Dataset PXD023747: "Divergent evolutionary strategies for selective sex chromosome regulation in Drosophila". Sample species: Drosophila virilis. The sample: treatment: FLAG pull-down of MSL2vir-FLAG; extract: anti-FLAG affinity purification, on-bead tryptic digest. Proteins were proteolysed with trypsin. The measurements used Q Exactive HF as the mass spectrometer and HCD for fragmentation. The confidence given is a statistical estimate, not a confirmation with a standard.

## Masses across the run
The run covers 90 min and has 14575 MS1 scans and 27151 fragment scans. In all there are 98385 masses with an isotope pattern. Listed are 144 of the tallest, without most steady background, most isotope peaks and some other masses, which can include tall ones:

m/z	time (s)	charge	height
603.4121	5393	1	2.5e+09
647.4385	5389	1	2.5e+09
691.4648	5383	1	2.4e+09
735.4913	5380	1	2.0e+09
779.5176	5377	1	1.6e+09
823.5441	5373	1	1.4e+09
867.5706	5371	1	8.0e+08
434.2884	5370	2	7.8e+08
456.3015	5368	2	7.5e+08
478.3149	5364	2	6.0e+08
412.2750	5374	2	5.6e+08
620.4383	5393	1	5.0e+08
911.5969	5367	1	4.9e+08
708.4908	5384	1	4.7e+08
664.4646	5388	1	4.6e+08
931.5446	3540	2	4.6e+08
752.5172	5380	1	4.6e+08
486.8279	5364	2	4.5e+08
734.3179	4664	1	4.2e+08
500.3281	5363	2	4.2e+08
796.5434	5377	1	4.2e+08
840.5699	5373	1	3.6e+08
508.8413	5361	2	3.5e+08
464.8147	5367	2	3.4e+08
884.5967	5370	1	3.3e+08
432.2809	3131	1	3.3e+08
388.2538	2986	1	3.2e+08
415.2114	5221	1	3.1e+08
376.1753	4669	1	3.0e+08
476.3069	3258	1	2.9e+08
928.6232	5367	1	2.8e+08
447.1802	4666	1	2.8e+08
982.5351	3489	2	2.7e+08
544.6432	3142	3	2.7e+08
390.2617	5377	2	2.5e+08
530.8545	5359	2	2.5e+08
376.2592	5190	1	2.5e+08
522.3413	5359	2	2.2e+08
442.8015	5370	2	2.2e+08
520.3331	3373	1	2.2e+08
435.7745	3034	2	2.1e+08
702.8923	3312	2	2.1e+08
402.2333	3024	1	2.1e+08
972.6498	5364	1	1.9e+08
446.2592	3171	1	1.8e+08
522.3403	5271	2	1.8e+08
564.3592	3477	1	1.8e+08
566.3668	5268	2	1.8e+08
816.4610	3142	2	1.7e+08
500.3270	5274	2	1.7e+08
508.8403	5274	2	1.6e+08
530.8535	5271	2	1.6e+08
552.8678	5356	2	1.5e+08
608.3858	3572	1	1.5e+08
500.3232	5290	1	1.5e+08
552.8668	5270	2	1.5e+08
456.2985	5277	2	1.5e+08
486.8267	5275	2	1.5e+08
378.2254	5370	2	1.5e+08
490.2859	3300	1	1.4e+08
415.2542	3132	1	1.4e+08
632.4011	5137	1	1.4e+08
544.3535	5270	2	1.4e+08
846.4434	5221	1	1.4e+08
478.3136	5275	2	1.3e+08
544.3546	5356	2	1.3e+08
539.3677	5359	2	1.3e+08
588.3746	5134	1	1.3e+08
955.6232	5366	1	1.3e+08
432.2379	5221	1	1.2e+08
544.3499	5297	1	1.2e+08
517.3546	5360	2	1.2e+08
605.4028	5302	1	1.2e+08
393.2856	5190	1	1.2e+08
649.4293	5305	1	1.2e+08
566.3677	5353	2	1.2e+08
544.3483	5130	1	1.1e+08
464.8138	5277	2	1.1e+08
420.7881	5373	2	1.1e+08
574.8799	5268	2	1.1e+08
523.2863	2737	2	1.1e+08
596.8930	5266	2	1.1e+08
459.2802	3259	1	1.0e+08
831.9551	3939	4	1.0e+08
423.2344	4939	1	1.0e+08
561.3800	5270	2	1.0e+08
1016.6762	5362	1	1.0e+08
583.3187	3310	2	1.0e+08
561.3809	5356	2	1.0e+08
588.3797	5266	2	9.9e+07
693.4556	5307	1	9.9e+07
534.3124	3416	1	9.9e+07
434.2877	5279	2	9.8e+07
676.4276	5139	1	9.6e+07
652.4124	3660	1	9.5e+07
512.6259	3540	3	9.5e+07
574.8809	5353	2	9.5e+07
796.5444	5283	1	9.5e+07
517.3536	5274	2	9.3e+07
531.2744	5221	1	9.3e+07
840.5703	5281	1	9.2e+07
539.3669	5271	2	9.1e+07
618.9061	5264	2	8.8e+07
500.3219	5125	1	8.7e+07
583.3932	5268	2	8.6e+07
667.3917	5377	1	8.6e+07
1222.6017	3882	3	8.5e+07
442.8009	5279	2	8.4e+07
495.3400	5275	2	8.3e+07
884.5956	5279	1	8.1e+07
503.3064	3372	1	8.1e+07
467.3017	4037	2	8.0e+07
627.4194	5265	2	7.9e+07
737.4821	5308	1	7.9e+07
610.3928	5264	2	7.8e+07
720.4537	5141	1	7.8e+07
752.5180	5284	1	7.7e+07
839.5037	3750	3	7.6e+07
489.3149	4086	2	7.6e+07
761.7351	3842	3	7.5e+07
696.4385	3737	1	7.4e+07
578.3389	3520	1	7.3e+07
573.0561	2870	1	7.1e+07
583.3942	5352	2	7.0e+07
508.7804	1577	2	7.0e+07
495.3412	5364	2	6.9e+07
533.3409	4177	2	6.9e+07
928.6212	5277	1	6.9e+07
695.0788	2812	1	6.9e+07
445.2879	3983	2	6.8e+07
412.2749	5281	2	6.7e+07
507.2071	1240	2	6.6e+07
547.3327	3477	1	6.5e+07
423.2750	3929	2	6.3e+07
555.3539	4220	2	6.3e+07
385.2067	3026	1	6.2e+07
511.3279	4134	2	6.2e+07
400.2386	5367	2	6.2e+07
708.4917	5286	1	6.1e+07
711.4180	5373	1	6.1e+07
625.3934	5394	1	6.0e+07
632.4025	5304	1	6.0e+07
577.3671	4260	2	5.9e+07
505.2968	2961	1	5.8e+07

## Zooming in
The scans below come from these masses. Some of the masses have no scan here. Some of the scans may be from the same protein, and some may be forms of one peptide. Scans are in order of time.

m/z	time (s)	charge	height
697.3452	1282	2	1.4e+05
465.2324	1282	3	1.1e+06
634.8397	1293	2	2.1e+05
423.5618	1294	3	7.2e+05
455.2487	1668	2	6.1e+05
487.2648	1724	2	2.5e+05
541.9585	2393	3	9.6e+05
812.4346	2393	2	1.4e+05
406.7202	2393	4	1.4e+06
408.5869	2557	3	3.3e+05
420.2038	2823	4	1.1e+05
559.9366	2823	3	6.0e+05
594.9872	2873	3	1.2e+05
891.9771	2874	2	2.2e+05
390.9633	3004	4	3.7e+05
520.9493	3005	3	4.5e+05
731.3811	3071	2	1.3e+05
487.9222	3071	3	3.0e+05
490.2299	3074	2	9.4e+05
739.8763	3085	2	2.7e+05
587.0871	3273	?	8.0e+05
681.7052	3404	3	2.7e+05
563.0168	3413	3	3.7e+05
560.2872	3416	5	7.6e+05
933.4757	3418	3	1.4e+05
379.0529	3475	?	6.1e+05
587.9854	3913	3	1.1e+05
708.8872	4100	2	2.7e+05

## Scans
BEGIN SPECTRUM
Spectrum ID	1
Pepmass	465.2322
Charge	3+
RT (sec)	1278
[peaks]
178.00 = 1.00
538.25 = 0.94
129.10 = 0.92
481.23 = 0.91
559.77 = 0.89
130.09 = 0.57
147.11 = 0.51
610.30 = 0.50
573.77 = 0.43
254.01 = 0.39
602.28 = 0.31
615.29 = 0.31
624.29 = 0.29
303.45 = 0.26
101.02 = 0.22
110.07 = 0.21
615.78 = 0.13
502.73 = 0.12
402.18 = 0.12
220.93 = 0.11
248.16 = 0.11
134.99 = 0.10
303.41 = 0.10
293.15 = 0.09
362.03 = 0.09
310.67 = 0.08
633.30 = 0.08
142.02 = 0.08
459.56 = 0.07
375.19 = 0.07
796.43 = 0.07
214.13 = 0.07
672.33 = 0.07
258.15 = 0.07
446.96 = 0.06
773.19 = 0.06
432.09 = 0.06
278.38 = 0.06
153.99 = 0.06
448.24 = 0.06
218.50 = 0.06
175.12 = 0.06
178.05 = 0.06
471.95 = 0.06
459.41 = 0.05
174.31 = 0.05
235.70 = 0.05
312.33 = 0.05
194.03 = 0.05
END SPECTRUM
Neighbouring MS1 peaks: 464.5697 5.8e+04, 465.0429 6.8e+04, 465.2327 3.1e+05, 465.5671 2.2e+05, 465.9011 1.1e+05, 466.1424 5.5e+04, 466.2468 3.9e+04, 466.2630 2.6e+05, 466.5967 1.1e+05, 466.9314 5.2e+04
Peak identities: y1 +K = 147.11, y2 +T = 248.16, b2 +GR = 214.13, b5^2 +YSR = 310.67, b6^2 +E = 375.19, b8^2 +PD = 481.23, b9^2 +N = 538.25, b10^2 +A = 573.77, b11^2 +T = 624.29, y1-18 = 129.10, y1-17 = 130.09, b11-18^2 = 615.29, b11-17^2 = 615.78, parent-17^3 = 459.56
Peptide call: GRYSREPDNATK, firm, 99%
Source protein: Large ribosomal subunit protein uL22 (Dvir\GJ16610, B4M6M3)

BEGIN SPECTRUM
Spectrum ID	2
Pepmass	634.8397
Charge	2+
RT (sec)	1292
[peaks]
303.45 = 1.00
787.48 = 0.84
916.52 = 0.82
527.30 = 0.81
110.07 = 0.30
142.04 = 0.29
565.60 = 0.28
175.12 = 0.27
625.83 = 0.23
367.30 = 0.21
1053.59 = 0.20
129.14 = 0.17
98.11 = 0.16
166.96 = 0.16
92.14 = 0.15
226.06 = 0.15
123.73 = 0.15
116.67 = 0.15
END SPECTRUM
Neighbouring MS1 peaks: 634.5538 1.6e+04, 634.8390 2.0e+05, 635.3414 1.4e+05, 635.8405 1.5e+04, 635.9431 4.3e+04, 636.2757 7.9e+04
Peak identities: y1 +R = 175.12, y7 = 787.48, y8 +E = 916.52, y9 +H = 1053.59, y9^2 = 527.30, parent-18^2 = 625.83, immonium H = 110.07
Peptide call: NTHETAQAIKR, good, 90%
Source protein: Large ribosomal subunit protein uL22 (Dvir\GJ16610, B4M6M3)

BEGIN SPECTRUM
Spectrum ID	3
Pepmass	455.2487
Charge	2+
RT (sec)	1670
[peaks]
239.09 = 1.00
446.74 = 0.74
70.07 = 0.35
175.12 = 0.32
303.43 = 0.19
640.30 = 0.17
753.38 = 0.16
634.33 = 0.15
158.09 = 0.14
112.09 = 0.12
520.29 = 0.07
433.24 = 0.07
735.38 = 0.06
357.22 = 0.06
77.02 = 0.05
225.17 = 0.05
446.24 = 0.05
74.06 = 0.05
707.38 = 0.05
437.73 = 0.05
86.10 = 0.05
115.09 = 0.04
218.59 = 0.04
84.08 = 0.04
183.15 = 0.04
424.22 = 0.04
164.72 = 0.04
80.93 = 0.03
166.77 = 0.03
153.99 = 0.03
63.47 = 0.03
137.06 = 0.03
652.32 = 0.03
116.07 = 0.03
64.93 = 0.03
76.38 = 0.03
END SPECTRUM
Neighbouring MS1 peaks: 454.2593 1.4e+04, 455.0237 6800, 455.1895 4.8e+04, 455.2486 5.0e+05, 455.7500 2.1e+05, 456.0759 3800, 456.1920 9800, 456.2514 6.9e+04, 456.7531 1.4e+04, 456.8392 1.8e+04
Peak identities: y1 +R = 175.12, y5 = 640.30, y6 +L = 753.38, b3 +RLS = 357.22, b4 +Y = 520.29, b5 +N = 634.33, b6 +T = 735.38, y1-17 = 158.09, a6 = 707.38, parent-18^2 = 446.24, parent-17^2 = 446.74, immonium T = 74.06, immonium L/I = 86.10, immonium R-17 = 112.09
Peptide call: RLSYNTR, firm, 99%
Source protein: Large ribosomal subunit protein eL34 (Dvir\GJ23314, B4LYT3)

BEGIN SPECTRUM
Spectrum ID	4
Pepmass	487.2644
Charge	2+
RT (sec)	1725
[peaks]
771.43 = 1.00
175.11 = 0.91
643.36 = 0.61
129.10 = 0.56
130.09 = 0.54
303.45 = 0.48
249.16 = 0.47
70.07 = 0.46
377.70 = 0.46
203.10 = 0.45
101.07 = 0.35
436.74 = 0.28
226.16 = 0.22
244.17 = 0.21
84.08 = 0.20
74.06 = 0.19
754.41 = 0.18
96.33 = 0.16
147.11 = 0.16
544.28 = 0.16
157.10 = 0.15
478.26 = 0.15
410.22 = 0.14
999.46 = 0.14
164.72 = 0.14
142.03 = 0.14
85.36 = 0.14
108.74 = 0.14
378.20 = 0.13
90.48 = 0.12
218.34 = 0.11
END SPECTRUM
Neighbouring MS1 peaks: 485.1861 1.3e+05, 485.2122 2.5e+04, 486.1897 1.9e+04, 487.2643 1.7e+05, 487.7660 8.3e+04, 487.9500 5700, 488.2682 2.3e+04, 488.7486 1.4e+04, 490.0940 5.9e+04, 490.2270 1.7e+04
Peak identities: y1 +K = 147.11, y2 +P = 244.17, y5 +GRW = 643.36, y6 +Q = 771.43, y7^2 +T = 436.74, b2 +TT = 203.10, b5 +QGR = 544.28, y1-18 = 129.10, y1-17 = 130.09, y6-17 = 754.41, y6-17^2 = 377.70, a1 = 74.06, a2 = 175.11, parent-18^2 = 478.26, immonium P = 70.07, immonium K-17 = 84.08, immonium Q = 101.07
Peptide call: TTQGRWPK, firm, 99%
Source protein: Large ribosomal subunit protein uL22 (Dvir\GJ16610, B4M6M3)

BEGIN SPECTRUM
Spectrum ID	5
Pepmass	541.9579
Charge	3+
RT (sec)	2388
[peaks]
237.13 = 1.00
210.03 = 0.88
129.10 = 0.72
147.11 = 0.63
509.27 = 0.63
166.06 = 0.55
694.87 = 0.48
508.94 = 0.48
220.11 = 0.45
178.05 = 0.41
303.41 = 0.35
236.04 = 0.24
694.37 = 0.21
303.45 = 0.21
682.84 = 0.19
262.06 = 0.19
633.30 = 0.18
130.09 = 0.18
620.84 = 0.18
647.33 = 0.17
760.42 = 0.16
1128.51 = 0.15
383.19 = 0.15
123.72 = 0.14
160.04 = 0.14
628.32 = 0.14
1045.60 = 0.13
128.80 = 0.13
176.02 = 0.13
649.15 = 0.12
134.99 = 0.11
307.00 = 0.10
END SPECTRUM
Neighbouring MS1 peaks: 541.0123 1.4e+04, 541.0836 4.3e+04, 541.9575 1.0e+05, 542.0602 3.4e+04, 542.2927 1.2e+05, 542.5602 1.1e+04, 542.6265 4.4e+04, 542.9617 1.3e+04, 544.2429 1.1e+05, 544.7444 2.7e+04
Peak identities: y1 +K = 147.11, y7 = 760.42, y11^2 = 620.84, y12^2 +F = 694.37, y13^3 +H = 508.94, b2 +VH = 237.13, b11^2 = 647.33, b12^2 +A = 682.84, y1-18 = 129.10, y1-17 = 130.09, y13^3 iso1 = 509.27
Peptide call: VHFKNTHETAQAIK, good, 90%
Source protein: Large ribosomal subunit protein uL22 (Dvir\GJ16610, B4M6M3)

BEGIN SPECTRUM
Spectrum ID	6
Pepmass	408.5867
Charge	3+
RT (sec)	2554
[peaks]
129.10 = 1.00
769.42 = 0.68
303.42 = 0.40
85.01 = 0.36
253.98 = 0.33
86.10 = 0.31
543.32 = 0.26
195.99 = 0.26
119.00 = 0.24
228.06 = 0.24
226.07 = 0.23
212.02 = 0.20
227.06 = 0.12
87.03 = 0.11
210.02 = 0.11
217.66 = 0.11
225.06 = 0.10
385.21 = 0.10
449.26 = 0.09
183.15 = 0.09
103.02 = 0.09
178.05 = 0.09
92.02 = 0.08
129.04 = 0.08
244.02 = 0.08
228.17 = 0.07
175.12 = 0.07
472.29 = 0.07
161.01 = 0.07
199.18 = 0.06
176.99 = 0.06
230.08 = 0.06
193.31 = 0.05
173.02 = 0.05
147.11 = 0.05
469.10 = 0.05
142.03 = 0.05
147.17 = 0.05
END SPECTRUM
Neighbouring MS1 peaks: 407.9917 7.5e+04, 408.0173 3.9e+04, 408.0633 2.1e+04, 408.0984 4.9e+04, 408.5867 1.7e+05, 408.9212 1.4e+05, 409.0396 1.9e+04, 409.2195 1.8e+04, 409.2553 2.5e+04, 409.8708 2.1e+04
Peak identities: y1 +R = 175.12, y4 +SIP = 472.29, y5 +A = 543.32, y7 +PE = 769.42, y7^2 = 385.21, y8^2 +K = 449.26, b2 +KV = 228.17, immonium L/I = 86.10
Peptide call: KVVKPEASIPR, firm, 99%
Source protein: Coiled-coil domain-containing protein 86 (Dvir\GJ15973, B4MAS9)

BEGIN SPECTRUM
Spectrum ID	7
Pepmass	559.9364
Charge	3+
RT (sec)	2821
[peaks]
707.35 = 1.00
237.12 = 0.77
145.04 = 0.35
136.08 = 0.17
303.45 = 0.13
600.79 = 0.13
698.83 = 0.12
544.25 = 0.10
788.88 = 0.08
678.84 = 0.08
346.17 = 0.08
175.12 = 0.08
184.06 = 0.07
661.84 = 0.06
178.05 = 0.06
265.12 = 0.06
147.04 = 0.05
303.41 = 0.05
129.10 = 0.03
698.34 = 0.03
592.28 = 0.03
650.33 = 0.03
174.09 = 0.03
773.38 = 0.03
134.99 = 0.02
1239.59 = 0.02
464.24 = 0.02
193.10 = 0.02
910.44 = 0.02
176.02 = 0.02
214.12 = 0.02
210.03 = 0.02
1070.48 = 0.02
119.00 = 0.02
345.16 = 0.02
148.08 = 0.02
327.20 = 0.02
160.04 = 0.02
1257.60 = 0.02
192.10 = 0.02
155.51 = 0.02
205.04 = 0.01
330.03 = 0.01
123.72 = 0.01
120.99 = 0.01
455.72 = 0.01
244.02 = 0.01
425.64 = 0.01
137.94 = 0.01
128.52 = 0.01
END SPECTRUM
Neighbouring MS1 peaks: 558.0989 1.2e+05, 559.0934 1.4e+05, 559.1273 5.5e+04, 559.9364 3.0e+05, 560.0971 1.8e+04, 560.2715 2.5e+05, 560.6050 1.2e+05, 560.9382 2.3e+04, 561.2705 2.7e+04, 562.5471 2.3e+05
Peak identities: y1 +R = 175.12, y7^2 = 464.24, y8^2 +C[Carbamidomethyl] = 544.25, y9^2 +L = 600.79, y10^2 +V = 650.33, y11^2 +G = 678.84, y12^2 +G = 707.35, y13^2 +Y = 788.88, b2 +TY = 265.12, y6-17 = 773.38, y7-17 = 910.44, y7-17^2 = 455.72, y8-17 = 1070.48, y9-17^2 = 592.28, y12-18^2 = 698.34, y12-17^2 = 698.83, a2 = 237.12, internal GGV = 214.12, internal GGVL = 327.20, immonium Y = 136.08
Peptide call: TYGGVLC[Carbamidomethyl]HGC[Carbamidomethyl]LRER, firm, 99%
Source protein: Large ribosomal subunit protein eL34 (Dvir\GJ23314, B4LYT3)

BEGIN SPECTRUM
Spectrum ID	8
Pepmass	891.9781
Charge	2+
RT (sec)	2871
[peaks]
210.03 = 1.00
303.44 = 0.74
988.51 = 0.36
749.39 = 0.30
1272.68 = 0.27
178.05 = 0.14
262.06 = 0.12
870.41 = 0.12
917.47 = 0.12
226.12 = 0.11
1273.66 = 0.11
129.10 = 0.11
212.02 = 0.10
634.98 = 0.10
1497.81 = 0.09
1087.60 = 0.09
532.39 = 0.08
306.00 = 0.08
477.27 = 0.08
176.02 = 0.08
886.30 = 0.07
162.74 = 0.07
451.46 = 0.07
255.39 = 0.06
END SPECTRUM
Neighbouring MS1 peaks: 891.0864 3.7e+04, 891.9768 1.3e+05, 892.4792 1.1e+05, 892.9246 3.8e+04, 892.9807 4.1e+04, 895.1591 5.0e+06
Peak identities: y8 = 917.47, y9 +A = 988.51, y10 +V = 1087.60, y13 +GGA = 1272.68, y15^2 +PQ = 749.39
Peptide call: LATPQGGAVAGTQTQVQR, good, 90%
Source protein: C2H2-type domain-containing protein (Dvir\GJ13882, B4LHB7)

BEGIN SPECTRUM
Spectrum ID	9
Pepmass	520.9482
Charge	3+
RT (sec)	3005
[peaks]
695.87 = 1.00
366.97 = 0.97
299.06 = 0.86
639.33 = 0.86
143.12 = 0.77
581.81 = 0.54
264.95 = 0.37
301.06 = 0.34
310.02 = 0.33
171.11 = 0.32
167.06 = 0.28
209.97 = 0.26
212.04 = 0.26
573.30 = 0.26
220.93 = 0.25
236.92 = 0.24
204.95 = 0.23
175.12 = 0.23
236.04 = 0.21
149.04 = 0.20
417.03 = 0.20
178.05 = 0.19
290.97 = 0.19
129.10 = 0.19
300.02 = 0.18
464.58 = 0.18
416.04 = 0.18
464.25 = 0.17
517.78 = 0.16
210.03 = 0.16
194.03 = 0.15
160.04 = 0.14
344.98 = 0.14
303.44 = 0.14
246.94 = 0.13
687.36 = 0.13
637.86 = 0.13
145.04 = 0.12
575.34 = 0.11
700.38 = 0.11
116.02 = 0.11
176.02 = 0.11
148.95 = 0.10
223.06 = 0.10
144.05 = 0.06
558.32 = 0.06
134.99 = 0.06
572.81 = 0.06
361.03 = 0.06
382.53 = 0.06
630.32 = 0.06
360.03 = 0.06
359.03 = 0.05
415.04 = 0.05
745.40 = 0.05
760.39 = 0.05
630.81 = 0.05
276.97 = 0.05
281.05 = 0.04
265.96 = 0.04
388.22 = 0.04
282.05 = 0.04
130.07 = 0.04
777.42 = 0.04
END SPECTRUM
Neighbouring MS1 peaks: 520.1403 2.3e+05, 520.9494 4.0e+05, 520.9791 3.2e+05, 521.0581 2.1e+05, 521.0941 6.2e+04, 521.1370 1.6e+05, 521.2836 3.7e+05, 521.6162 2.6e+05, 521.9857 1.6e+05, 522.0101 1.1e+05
Peak identities: y1 +R = 175.12, y4 +PFR = 575.34, y6 +CV = 777.42, y8^2 +KE = 517.78, y9^2 +Q = 581.81, y10^2 +D = 639.33, y11^2 +I = 695.87, y11^3 = 464.25, y12^2 +V = 745.40, b2 +AV = 171.11, y4-17 = 558.32, y6-17 = 760.39, y9-18^2 = 572.81, y9-17^2 = 573.30, y10-18^2 = 630.32, y10-17^2 = 630.81, y11-17^2 = 687.36, a2 = 143.12, y11^3 iso1 = 464.58
Peptide call: AVIDQKECVPFRR, firm, 99%
Source protein: Large ribosomal subunit protein uL22 (Dvir\GJ16610, B4M6M3)

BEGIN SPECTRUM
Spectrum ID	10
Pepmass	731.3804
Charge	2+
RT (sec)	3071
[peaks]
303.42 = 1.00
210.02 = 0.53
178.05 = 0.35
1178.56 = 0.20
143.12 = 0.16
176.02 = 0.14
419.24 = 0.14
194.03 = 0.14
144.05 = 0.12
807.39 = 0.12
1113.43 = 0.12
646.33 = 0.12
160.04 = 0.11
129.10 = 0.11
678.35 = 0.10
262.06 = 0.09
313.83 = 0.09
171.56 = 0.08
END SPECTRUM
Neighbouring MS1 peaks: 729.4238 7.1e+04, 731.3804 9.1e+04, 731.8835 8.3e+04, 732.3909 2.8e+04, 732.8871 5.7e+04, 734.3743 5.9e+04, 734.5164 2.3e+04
Peak identities: y3 +PFR = 419.24, y5 +C[Carbamidomethyl]V = 678.35, y6 +E = 807.39, y9 +DQK = 1178.56, y10^2 +I = 646.33, a2 = 143.12
Peptide call: AVIDQKEC[Carbamidomethyl]VPFR, good, 90%
Source protein: Large ribosomal subunit protein uL22 (Dvir\GJ16610, B4M6M3)

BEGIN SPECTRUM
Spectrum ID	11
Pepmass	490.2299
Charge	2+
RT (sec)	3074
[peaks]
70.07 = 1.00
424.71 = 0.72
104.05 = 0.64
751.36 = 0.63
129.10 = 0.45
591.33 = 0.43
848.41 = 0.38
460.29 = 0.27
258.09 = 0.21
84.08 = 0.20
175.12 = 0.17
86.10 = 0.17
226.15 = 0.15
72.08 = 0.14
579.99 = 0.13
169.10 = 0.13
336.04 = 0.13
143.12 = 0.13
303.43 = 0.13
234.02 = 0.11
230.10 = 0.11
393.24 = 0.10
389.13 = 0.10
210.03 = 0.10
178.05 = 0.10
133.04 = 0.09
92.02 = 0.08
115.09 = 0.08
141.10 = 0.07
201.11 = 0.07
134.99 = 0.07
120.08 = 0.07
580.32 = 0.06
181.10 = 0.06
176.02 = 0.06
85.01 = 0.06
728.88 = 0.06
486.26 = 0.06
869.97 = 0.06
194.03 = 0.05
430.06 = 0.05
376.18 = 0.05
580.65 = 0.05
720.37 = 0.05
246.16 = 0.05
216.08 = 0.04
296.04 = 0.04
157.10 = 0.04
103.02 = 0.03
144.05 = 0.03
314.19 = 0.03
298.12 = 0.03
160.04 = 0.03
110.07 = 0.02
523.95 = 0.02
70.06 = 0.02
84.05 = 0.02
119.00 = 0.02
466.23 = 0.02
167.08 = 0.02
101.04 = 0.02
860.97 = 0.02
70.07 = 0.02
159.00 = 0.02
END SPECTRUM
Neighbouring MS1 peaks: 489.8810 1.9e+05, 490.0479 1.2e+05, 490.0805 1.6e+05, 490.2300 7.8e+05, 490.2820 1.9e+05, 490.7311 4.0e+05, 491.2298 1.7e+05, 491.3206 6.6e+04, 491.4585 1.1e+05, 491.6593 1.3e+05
Peak identities: nothing assigned
Peptide call: no peptide assigned

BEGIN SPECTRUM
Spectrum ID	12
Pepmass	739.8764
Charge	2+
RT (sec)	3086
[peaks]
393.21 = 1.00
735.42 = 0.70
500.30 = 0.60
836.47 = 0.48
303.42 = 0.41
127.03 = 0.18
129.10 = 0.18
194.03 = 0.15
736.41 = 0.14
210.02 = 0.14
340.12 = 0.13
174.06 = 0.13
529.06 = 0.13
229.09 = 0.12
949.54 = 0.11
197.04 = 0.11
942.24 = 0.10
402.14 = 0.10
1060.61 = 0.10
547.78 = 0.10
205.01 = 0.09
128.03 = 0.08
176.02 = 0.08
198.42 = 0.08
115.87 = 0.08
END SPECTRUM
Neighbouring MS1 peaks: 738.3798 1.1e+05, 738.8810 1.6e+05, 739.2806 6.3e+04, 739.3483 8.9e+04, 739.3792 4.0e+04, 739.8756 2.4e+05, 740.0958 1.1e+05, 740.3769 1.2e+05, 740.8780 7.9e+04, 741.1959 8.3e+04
Peak identities: y6 = 735.42, y7 +T = 836.47, y8 +L = 949.54, b1 +[Acetyl]-M = 174.06, b3 +NN = 402.14, y1-18 = 129.10
Peptide call: [Acetyl]-MNNQLTPATYRK, good, 90%
Source protein: C2H2-type domain-containing protein (Dvir\GJ13882, B4LHB7)

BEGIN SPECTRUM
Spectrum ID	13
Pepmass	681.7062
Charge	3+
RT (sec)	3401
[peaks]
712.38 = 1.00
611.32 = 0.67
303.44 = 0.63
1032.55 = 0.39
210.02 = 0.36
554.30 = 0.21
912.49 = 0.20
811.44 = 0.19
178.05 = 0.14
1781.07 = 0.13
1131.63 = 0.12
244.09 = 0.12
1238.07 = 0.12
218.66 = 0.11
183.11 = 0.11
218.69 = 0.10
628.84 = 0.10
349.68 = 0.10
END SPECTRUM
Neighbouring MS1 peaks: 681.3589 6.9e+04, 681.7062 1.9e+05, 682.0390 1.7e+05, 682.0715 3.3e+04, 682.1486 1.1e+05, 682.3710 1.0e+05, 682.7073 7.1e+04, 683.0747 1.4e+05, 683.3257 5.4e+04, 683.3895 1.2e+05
Peak identities: y5 = 554.30, y6 +G = 611.32, y7 +T = 712.38, y8 +V = 811.44, y9 +T = 912.49, b10 = 1032.55, b11 +V = 1131.63
Peptide call: KFNNLLSSGAVTVTGPGQPR, good, 90%
Source protein: C2H2-type domain-containing protein (Dvir\GJ13882, B4LHB7)

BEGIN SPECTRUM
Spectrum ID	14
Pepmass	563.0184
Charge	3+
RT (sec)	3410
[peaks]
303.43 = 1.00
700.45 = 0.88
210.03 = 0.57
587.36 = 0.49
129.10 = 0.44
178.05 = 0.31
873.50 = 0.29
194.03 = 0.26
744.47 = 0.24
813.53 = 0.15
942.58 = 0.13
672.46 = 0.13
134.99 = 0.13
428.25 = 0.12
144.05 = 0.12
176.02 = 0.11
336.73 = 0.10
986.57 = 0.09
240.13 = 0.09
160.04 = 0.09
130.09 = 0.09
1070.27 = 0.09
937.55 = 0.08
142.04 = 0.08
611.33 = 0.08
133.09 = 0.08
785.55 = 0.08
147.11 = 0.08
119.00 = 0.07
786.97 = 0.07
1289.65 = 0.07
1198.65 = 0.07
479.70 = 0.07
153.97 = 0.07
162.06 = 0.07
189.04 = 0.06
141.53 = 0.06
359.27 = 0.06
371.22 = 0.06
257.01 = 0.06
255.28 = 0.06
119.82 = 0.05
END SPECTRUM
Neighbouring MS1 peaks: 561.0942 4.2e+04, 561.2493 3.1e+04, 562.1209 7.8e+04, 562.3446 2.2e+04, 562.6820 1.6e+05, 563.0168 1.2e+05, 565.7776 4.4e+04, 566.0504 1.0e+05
Peak identities: y1 +K = 147.11, y3 +IV = 359.27, y6 +EQK = 744.47, y7 +E = 873.50, y13^2 = 786.97, b5 = 587.36, b6 +L = 700.45, b7 +I = 813.53, b8 +E = 942.58, y1-18 = 129.10, y1-17 = 130.09, y7-18^2 = 428.25, a6 = 672.46
Peptide call: IVRAFLIEEQKIVK via the M+1 peak, firm, 99%
Source protein: Large ribosomal subunit protein eL34 (Dvir\GJ23314, B4LYT3)

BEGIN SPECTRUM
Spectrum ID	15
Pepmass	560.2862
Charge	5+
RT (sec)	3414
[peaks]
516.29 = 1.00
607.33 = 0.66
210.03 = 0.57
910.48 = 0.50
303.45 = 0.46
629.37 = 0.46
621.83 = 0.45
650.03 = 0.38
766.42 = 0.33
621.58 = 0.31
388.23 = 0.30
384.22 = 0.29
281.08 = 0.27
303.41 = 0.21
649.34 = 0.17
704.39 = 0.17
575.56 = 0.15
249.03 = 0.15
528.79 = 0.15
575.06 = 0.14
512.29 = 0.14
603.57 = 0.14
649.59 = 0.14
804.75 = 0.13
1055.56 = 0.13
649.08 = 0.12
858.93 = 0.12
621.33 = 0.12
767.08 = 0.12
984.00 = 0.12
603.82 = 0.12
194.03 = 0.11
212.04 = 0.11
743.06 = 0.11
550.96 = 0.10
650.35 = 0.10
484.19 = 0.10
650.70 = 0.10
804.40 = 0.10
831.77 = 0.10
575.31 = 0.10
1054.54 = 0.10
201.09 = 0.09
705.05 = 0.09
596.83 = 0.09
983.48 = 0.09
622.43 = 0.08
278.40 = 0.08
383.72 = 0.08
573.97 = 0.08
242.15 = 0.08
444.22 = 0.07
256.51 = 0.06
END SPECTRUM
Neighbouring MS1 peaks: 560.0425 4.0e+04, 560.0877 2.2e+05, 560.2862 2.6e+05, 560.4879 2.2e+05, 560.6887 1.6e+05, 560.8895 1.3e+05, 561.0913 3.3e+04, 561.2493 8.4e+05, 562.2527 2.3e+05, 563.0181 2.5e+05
Peak identities: y3 +VNR = 388.23, y4 +Q = 516.29, y5 +I = 629.37, y6^2 +H = 383.72, y13^3 = 512.29, y16^2 +GLD = 910.48, y16^3 = 607.33, y17^3 +K = 650.03, y18^3 +Y = 704.39, y6^2 iso1 = 384.22
Peptide call: NAEANADYKGLDADRLVVDHIQVNR via the M+1 peak, fair, 70%; else N[Deamidated]AEANADYKGLDADRLVVDHIQVNR, speculative, 10%; else NAEAN[Deamidated]ADYKGLDADRLVVDHIQVNR, speculative, 10%
Source protein: Large ribosomal subunit protein uL22 (Dvir\GJ16610, B4M6M3)

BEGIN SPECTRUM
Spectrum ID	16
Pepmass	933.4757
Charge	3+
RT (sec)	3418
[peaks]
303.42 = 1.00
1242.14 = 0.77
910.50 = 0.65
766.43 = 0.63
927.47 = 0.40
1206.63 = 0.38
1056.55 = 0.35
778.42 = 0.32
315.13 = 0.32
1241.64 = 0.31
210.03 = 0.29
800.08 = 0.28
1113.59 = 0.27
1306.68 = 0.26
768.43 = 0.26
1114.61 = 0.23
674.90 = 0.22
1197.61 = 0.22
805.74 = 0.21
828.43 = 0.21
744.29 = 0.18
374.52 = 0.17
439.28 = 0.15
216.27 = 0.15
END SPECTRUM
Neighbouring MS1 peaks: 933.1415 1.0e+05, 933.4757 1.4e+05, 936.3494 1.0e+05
Peak identities: y6 = 766.43, y11^2 = 674.90, y16^2 = 910.50, y19^2 +DYK = 1113.59, y22^2 +ANA = 1241.64, b3 +NAE = 315.13, y21-17^2 = 1197.61, y22^2 iso1 = 1242.14
Peptide call: NAEANADYKGLDADRLVVDHIQVNR via the M+2 peak, tentative, 50%; else NAEAN[Deamidated]ADYKGLDADRLVVDHIQVNR via the M+1 peak, speculative, 10%
Source protein: Large ribosomal subunit protein uL22 (Dvir\GJ16610, B4M6M3), if the peptide is right

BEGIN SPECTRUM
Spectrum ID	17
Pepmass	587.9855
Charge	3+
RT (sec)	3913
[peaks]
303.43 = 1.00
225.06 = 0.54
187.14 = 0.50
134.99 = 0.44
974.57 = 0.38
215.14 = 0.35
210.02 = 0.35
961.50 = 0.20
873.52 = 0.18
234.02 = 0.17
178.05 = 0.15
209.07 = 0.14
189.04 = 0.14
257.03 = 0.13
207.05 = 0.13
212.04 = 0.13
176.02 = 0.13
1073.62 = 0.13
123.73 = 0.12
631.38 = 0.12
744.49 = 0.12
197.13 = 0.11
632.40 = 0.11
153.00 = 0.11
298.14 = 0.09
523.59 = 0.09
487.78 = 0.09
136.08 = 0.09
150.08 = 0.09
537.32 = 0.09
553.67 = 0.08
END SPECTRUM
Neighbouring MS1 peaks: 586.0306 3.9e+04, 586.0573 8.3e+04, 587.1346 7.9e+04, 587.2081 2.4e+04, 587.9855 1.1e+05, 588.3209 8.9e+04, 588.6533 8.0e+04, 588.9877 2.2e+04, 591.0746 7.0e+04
Peak identities: y6 = 631.38, y8 +EL = 873.52, y9 +T = 974.57, y9^2 = 487.78, y10 +V = 1073.62, y10^2 = 537.32, a2 = 215.14
Peptide call: EIMDTVVTELGTAVKR, good, 90%
Source protein: Uncharacterized protein, isoform A (Dvir\GJ11724, B4LEH2)

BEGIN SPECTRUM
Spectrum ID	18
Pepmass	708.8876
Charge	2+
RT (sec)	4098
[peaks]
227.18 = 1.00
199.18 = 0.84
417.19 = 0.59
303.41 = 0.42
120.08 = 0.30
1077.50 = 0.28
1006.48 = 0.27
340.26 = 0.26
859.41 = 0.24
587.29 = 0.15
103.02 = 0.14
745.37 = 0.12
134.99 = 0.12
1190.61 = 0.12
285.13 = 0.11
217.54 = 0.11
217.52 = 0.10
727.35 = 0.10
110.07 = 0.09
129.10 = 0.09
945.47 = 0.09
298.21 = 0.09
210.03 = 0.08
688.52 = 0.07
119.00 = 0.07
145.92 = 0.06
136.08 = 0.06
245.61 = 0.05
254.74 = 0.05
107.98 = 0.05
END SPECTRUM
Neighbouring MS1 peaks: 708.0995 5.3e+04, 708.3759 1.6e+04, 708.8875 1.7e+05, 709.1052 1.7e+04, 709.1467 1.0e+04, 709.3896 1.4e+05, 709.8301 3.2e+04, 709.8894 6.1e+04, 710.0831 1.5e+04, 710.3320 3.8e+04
Peak identities: y3 +HFN = 417.19, y5 +GI = 587.29, y7 +SA = 745.37, y8 +N = 859.41, y9 +F = 1006.48, y10 +A = 1077.50, y11 +L = 1190.61, b2 +LL = 227.18, b3 +L = 340.26, y7-18 = 727.35, a2 = 199.18, internal HF = 285.13, internal LLA = 298.21, immonium H = 110.07, immonium F = 120.08
Peptide call: LLLAFNSAGIHFN, firm, 99%
Source protein: rRNA adenine N(6)-methyltransferase (Dvir\GJ10534, B4M5P9)

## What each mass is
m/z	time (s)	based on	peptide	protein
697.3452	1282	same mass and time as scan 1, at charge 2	GRYSREPDNATK	Large ribosomal subunit protein uL22 (B4M6M3)
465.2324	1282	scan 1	GRYSREPDNATK	Large ribosomal subunit protein uL22 (B4M6M3)
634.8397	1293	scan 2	NTHETAQAIKR	Large ribosomal subunit protein uL22 (B4M6M3)
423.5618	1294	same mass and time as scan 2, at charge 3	NTHETAQAIKR	Large ribosomal subunit protein uL22 (B4M6M3)
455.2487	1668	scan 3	RLSYNTR	Large ribosomal subunit protein eL34 (B4LYT3)
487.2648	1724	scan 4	TTQGRWPK	Large ribosomal subunit protein uL22 (B4M6M3)
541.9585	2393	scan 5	VHFKNTHETAQAIK	Large ribosomal subunit protein uL22 (B4M6M3)
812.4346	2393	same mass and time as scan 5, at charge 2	VHFKNTHETAQAIK	Large ribosomal subunit protein uL22 (B4M6M3)
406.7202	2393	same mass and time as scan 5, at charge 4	VHFKNTHETAQAIK	Large ribosomal subunit protein uL22 (B4M6M3)
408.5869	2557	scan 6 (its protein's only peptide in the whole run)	KVVKPEASIPR	Coiled-coil domain-containing protein 86 (B4MAS9) (rests on one peptide)
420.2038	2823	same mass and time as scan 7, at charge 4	TYGGVLC[Carbamidomethyl]HGC[Carbamidomethyl]LRER	Large ribosomal subunit protein eL34 (B4LYT3)
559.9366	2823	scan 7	TYGGVLC[Carbamidomethyl]HGC[Carbamidomethyl]LRER	Large ribosomal subunit protein eL34 (B4LYT3)
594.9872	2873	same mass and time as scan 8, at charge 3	LATPQGGAVAGTQTQVQR	C2H2-type domain-containing protein (B4LHB7)
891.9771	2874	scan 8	LATPQGGAVAGTQTQVQR	C2H2-type domain-containing protein (B4LHB7)
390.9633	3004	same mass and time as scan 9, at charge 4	AVIDQKECVPFRR	Large ribosomal subunit protein uL22 (B4M6M3)
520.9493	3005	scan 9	AVIDQKECVPFRR	Large ribosomal subunit protein uL22 (B4M6M3)
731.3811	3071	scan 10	AVIDQKEC[Carbamidomethyl]VPFR	Large ribosomal subunit protein uL22 (B4M6M3)
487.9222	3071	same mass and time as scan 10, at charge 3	AVIDQKEC[Carbamidomethyl]VPFR	Large ribosomal subunit protein uL22 (B4M6M3)
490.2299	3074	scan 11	no label	-
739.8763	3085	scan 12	[Acetyl]-MNNQLTPATYRK	C2H2-type domain-containing protein (B4LHB7)
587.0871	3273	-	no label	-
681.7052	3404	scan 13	KFNNLLSSGAVTVTGPGQPR	C2H2-type domain-containing protein (B4LHB7)
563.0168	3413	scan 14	IVRAFLIEEQKIVK via the M+1 peak	Large ribosomal subunit protein eL34 (B4LYT3)
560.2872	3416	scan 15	NAEANADYKGLDADRLVVDHIQVNR via the M+1 peak (uncertain)	Large ribosomal subunit protein uL22 (B4M6M3)
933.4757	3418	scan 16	NAEANADYKGLDADRLVVDHIQVNR via the M+2 peak (uncertain)	Large ribosomal subunit protein uL22 (B4M6M3), if the peptide is right
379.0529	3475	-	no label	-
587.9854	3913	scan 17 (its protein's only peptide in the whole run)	EIMDTVVTELGTAVKR	Uncharacterized protein, isoform A (B4LEH2) (rests on one peptide)
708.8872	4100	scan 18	LLLAFNSAGIHFN	rRNA adenine N(6)-methyltransferase (B4M5P9)

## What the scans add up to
- Scans 1, 2, 4, 5, 9, 10 and 15: 7 peptides of Large ribosomal subunit protein uL22 (Dvir\GJ16610, B4M6M3). These scans cover residues 2-13, 24-38, 50-62, 78-85 and 97-121 of its 186 residues. Scan 16 may belong here too.
- Scans 3, 7 and 14: 3 peptides of Large ribosomal subunit protein eL34 (Dvir\GJ23314, B4LYT3). These scans cover residues 10-16 and 75-102 of its 158 residues.
- Scans 8, 12 and 13: 3 peptides of C2H2-type domain-containing protein (Dvir\GJ13882, B4LHB7). These scans cover residues 1-31 and 212-229 of its 985 residues.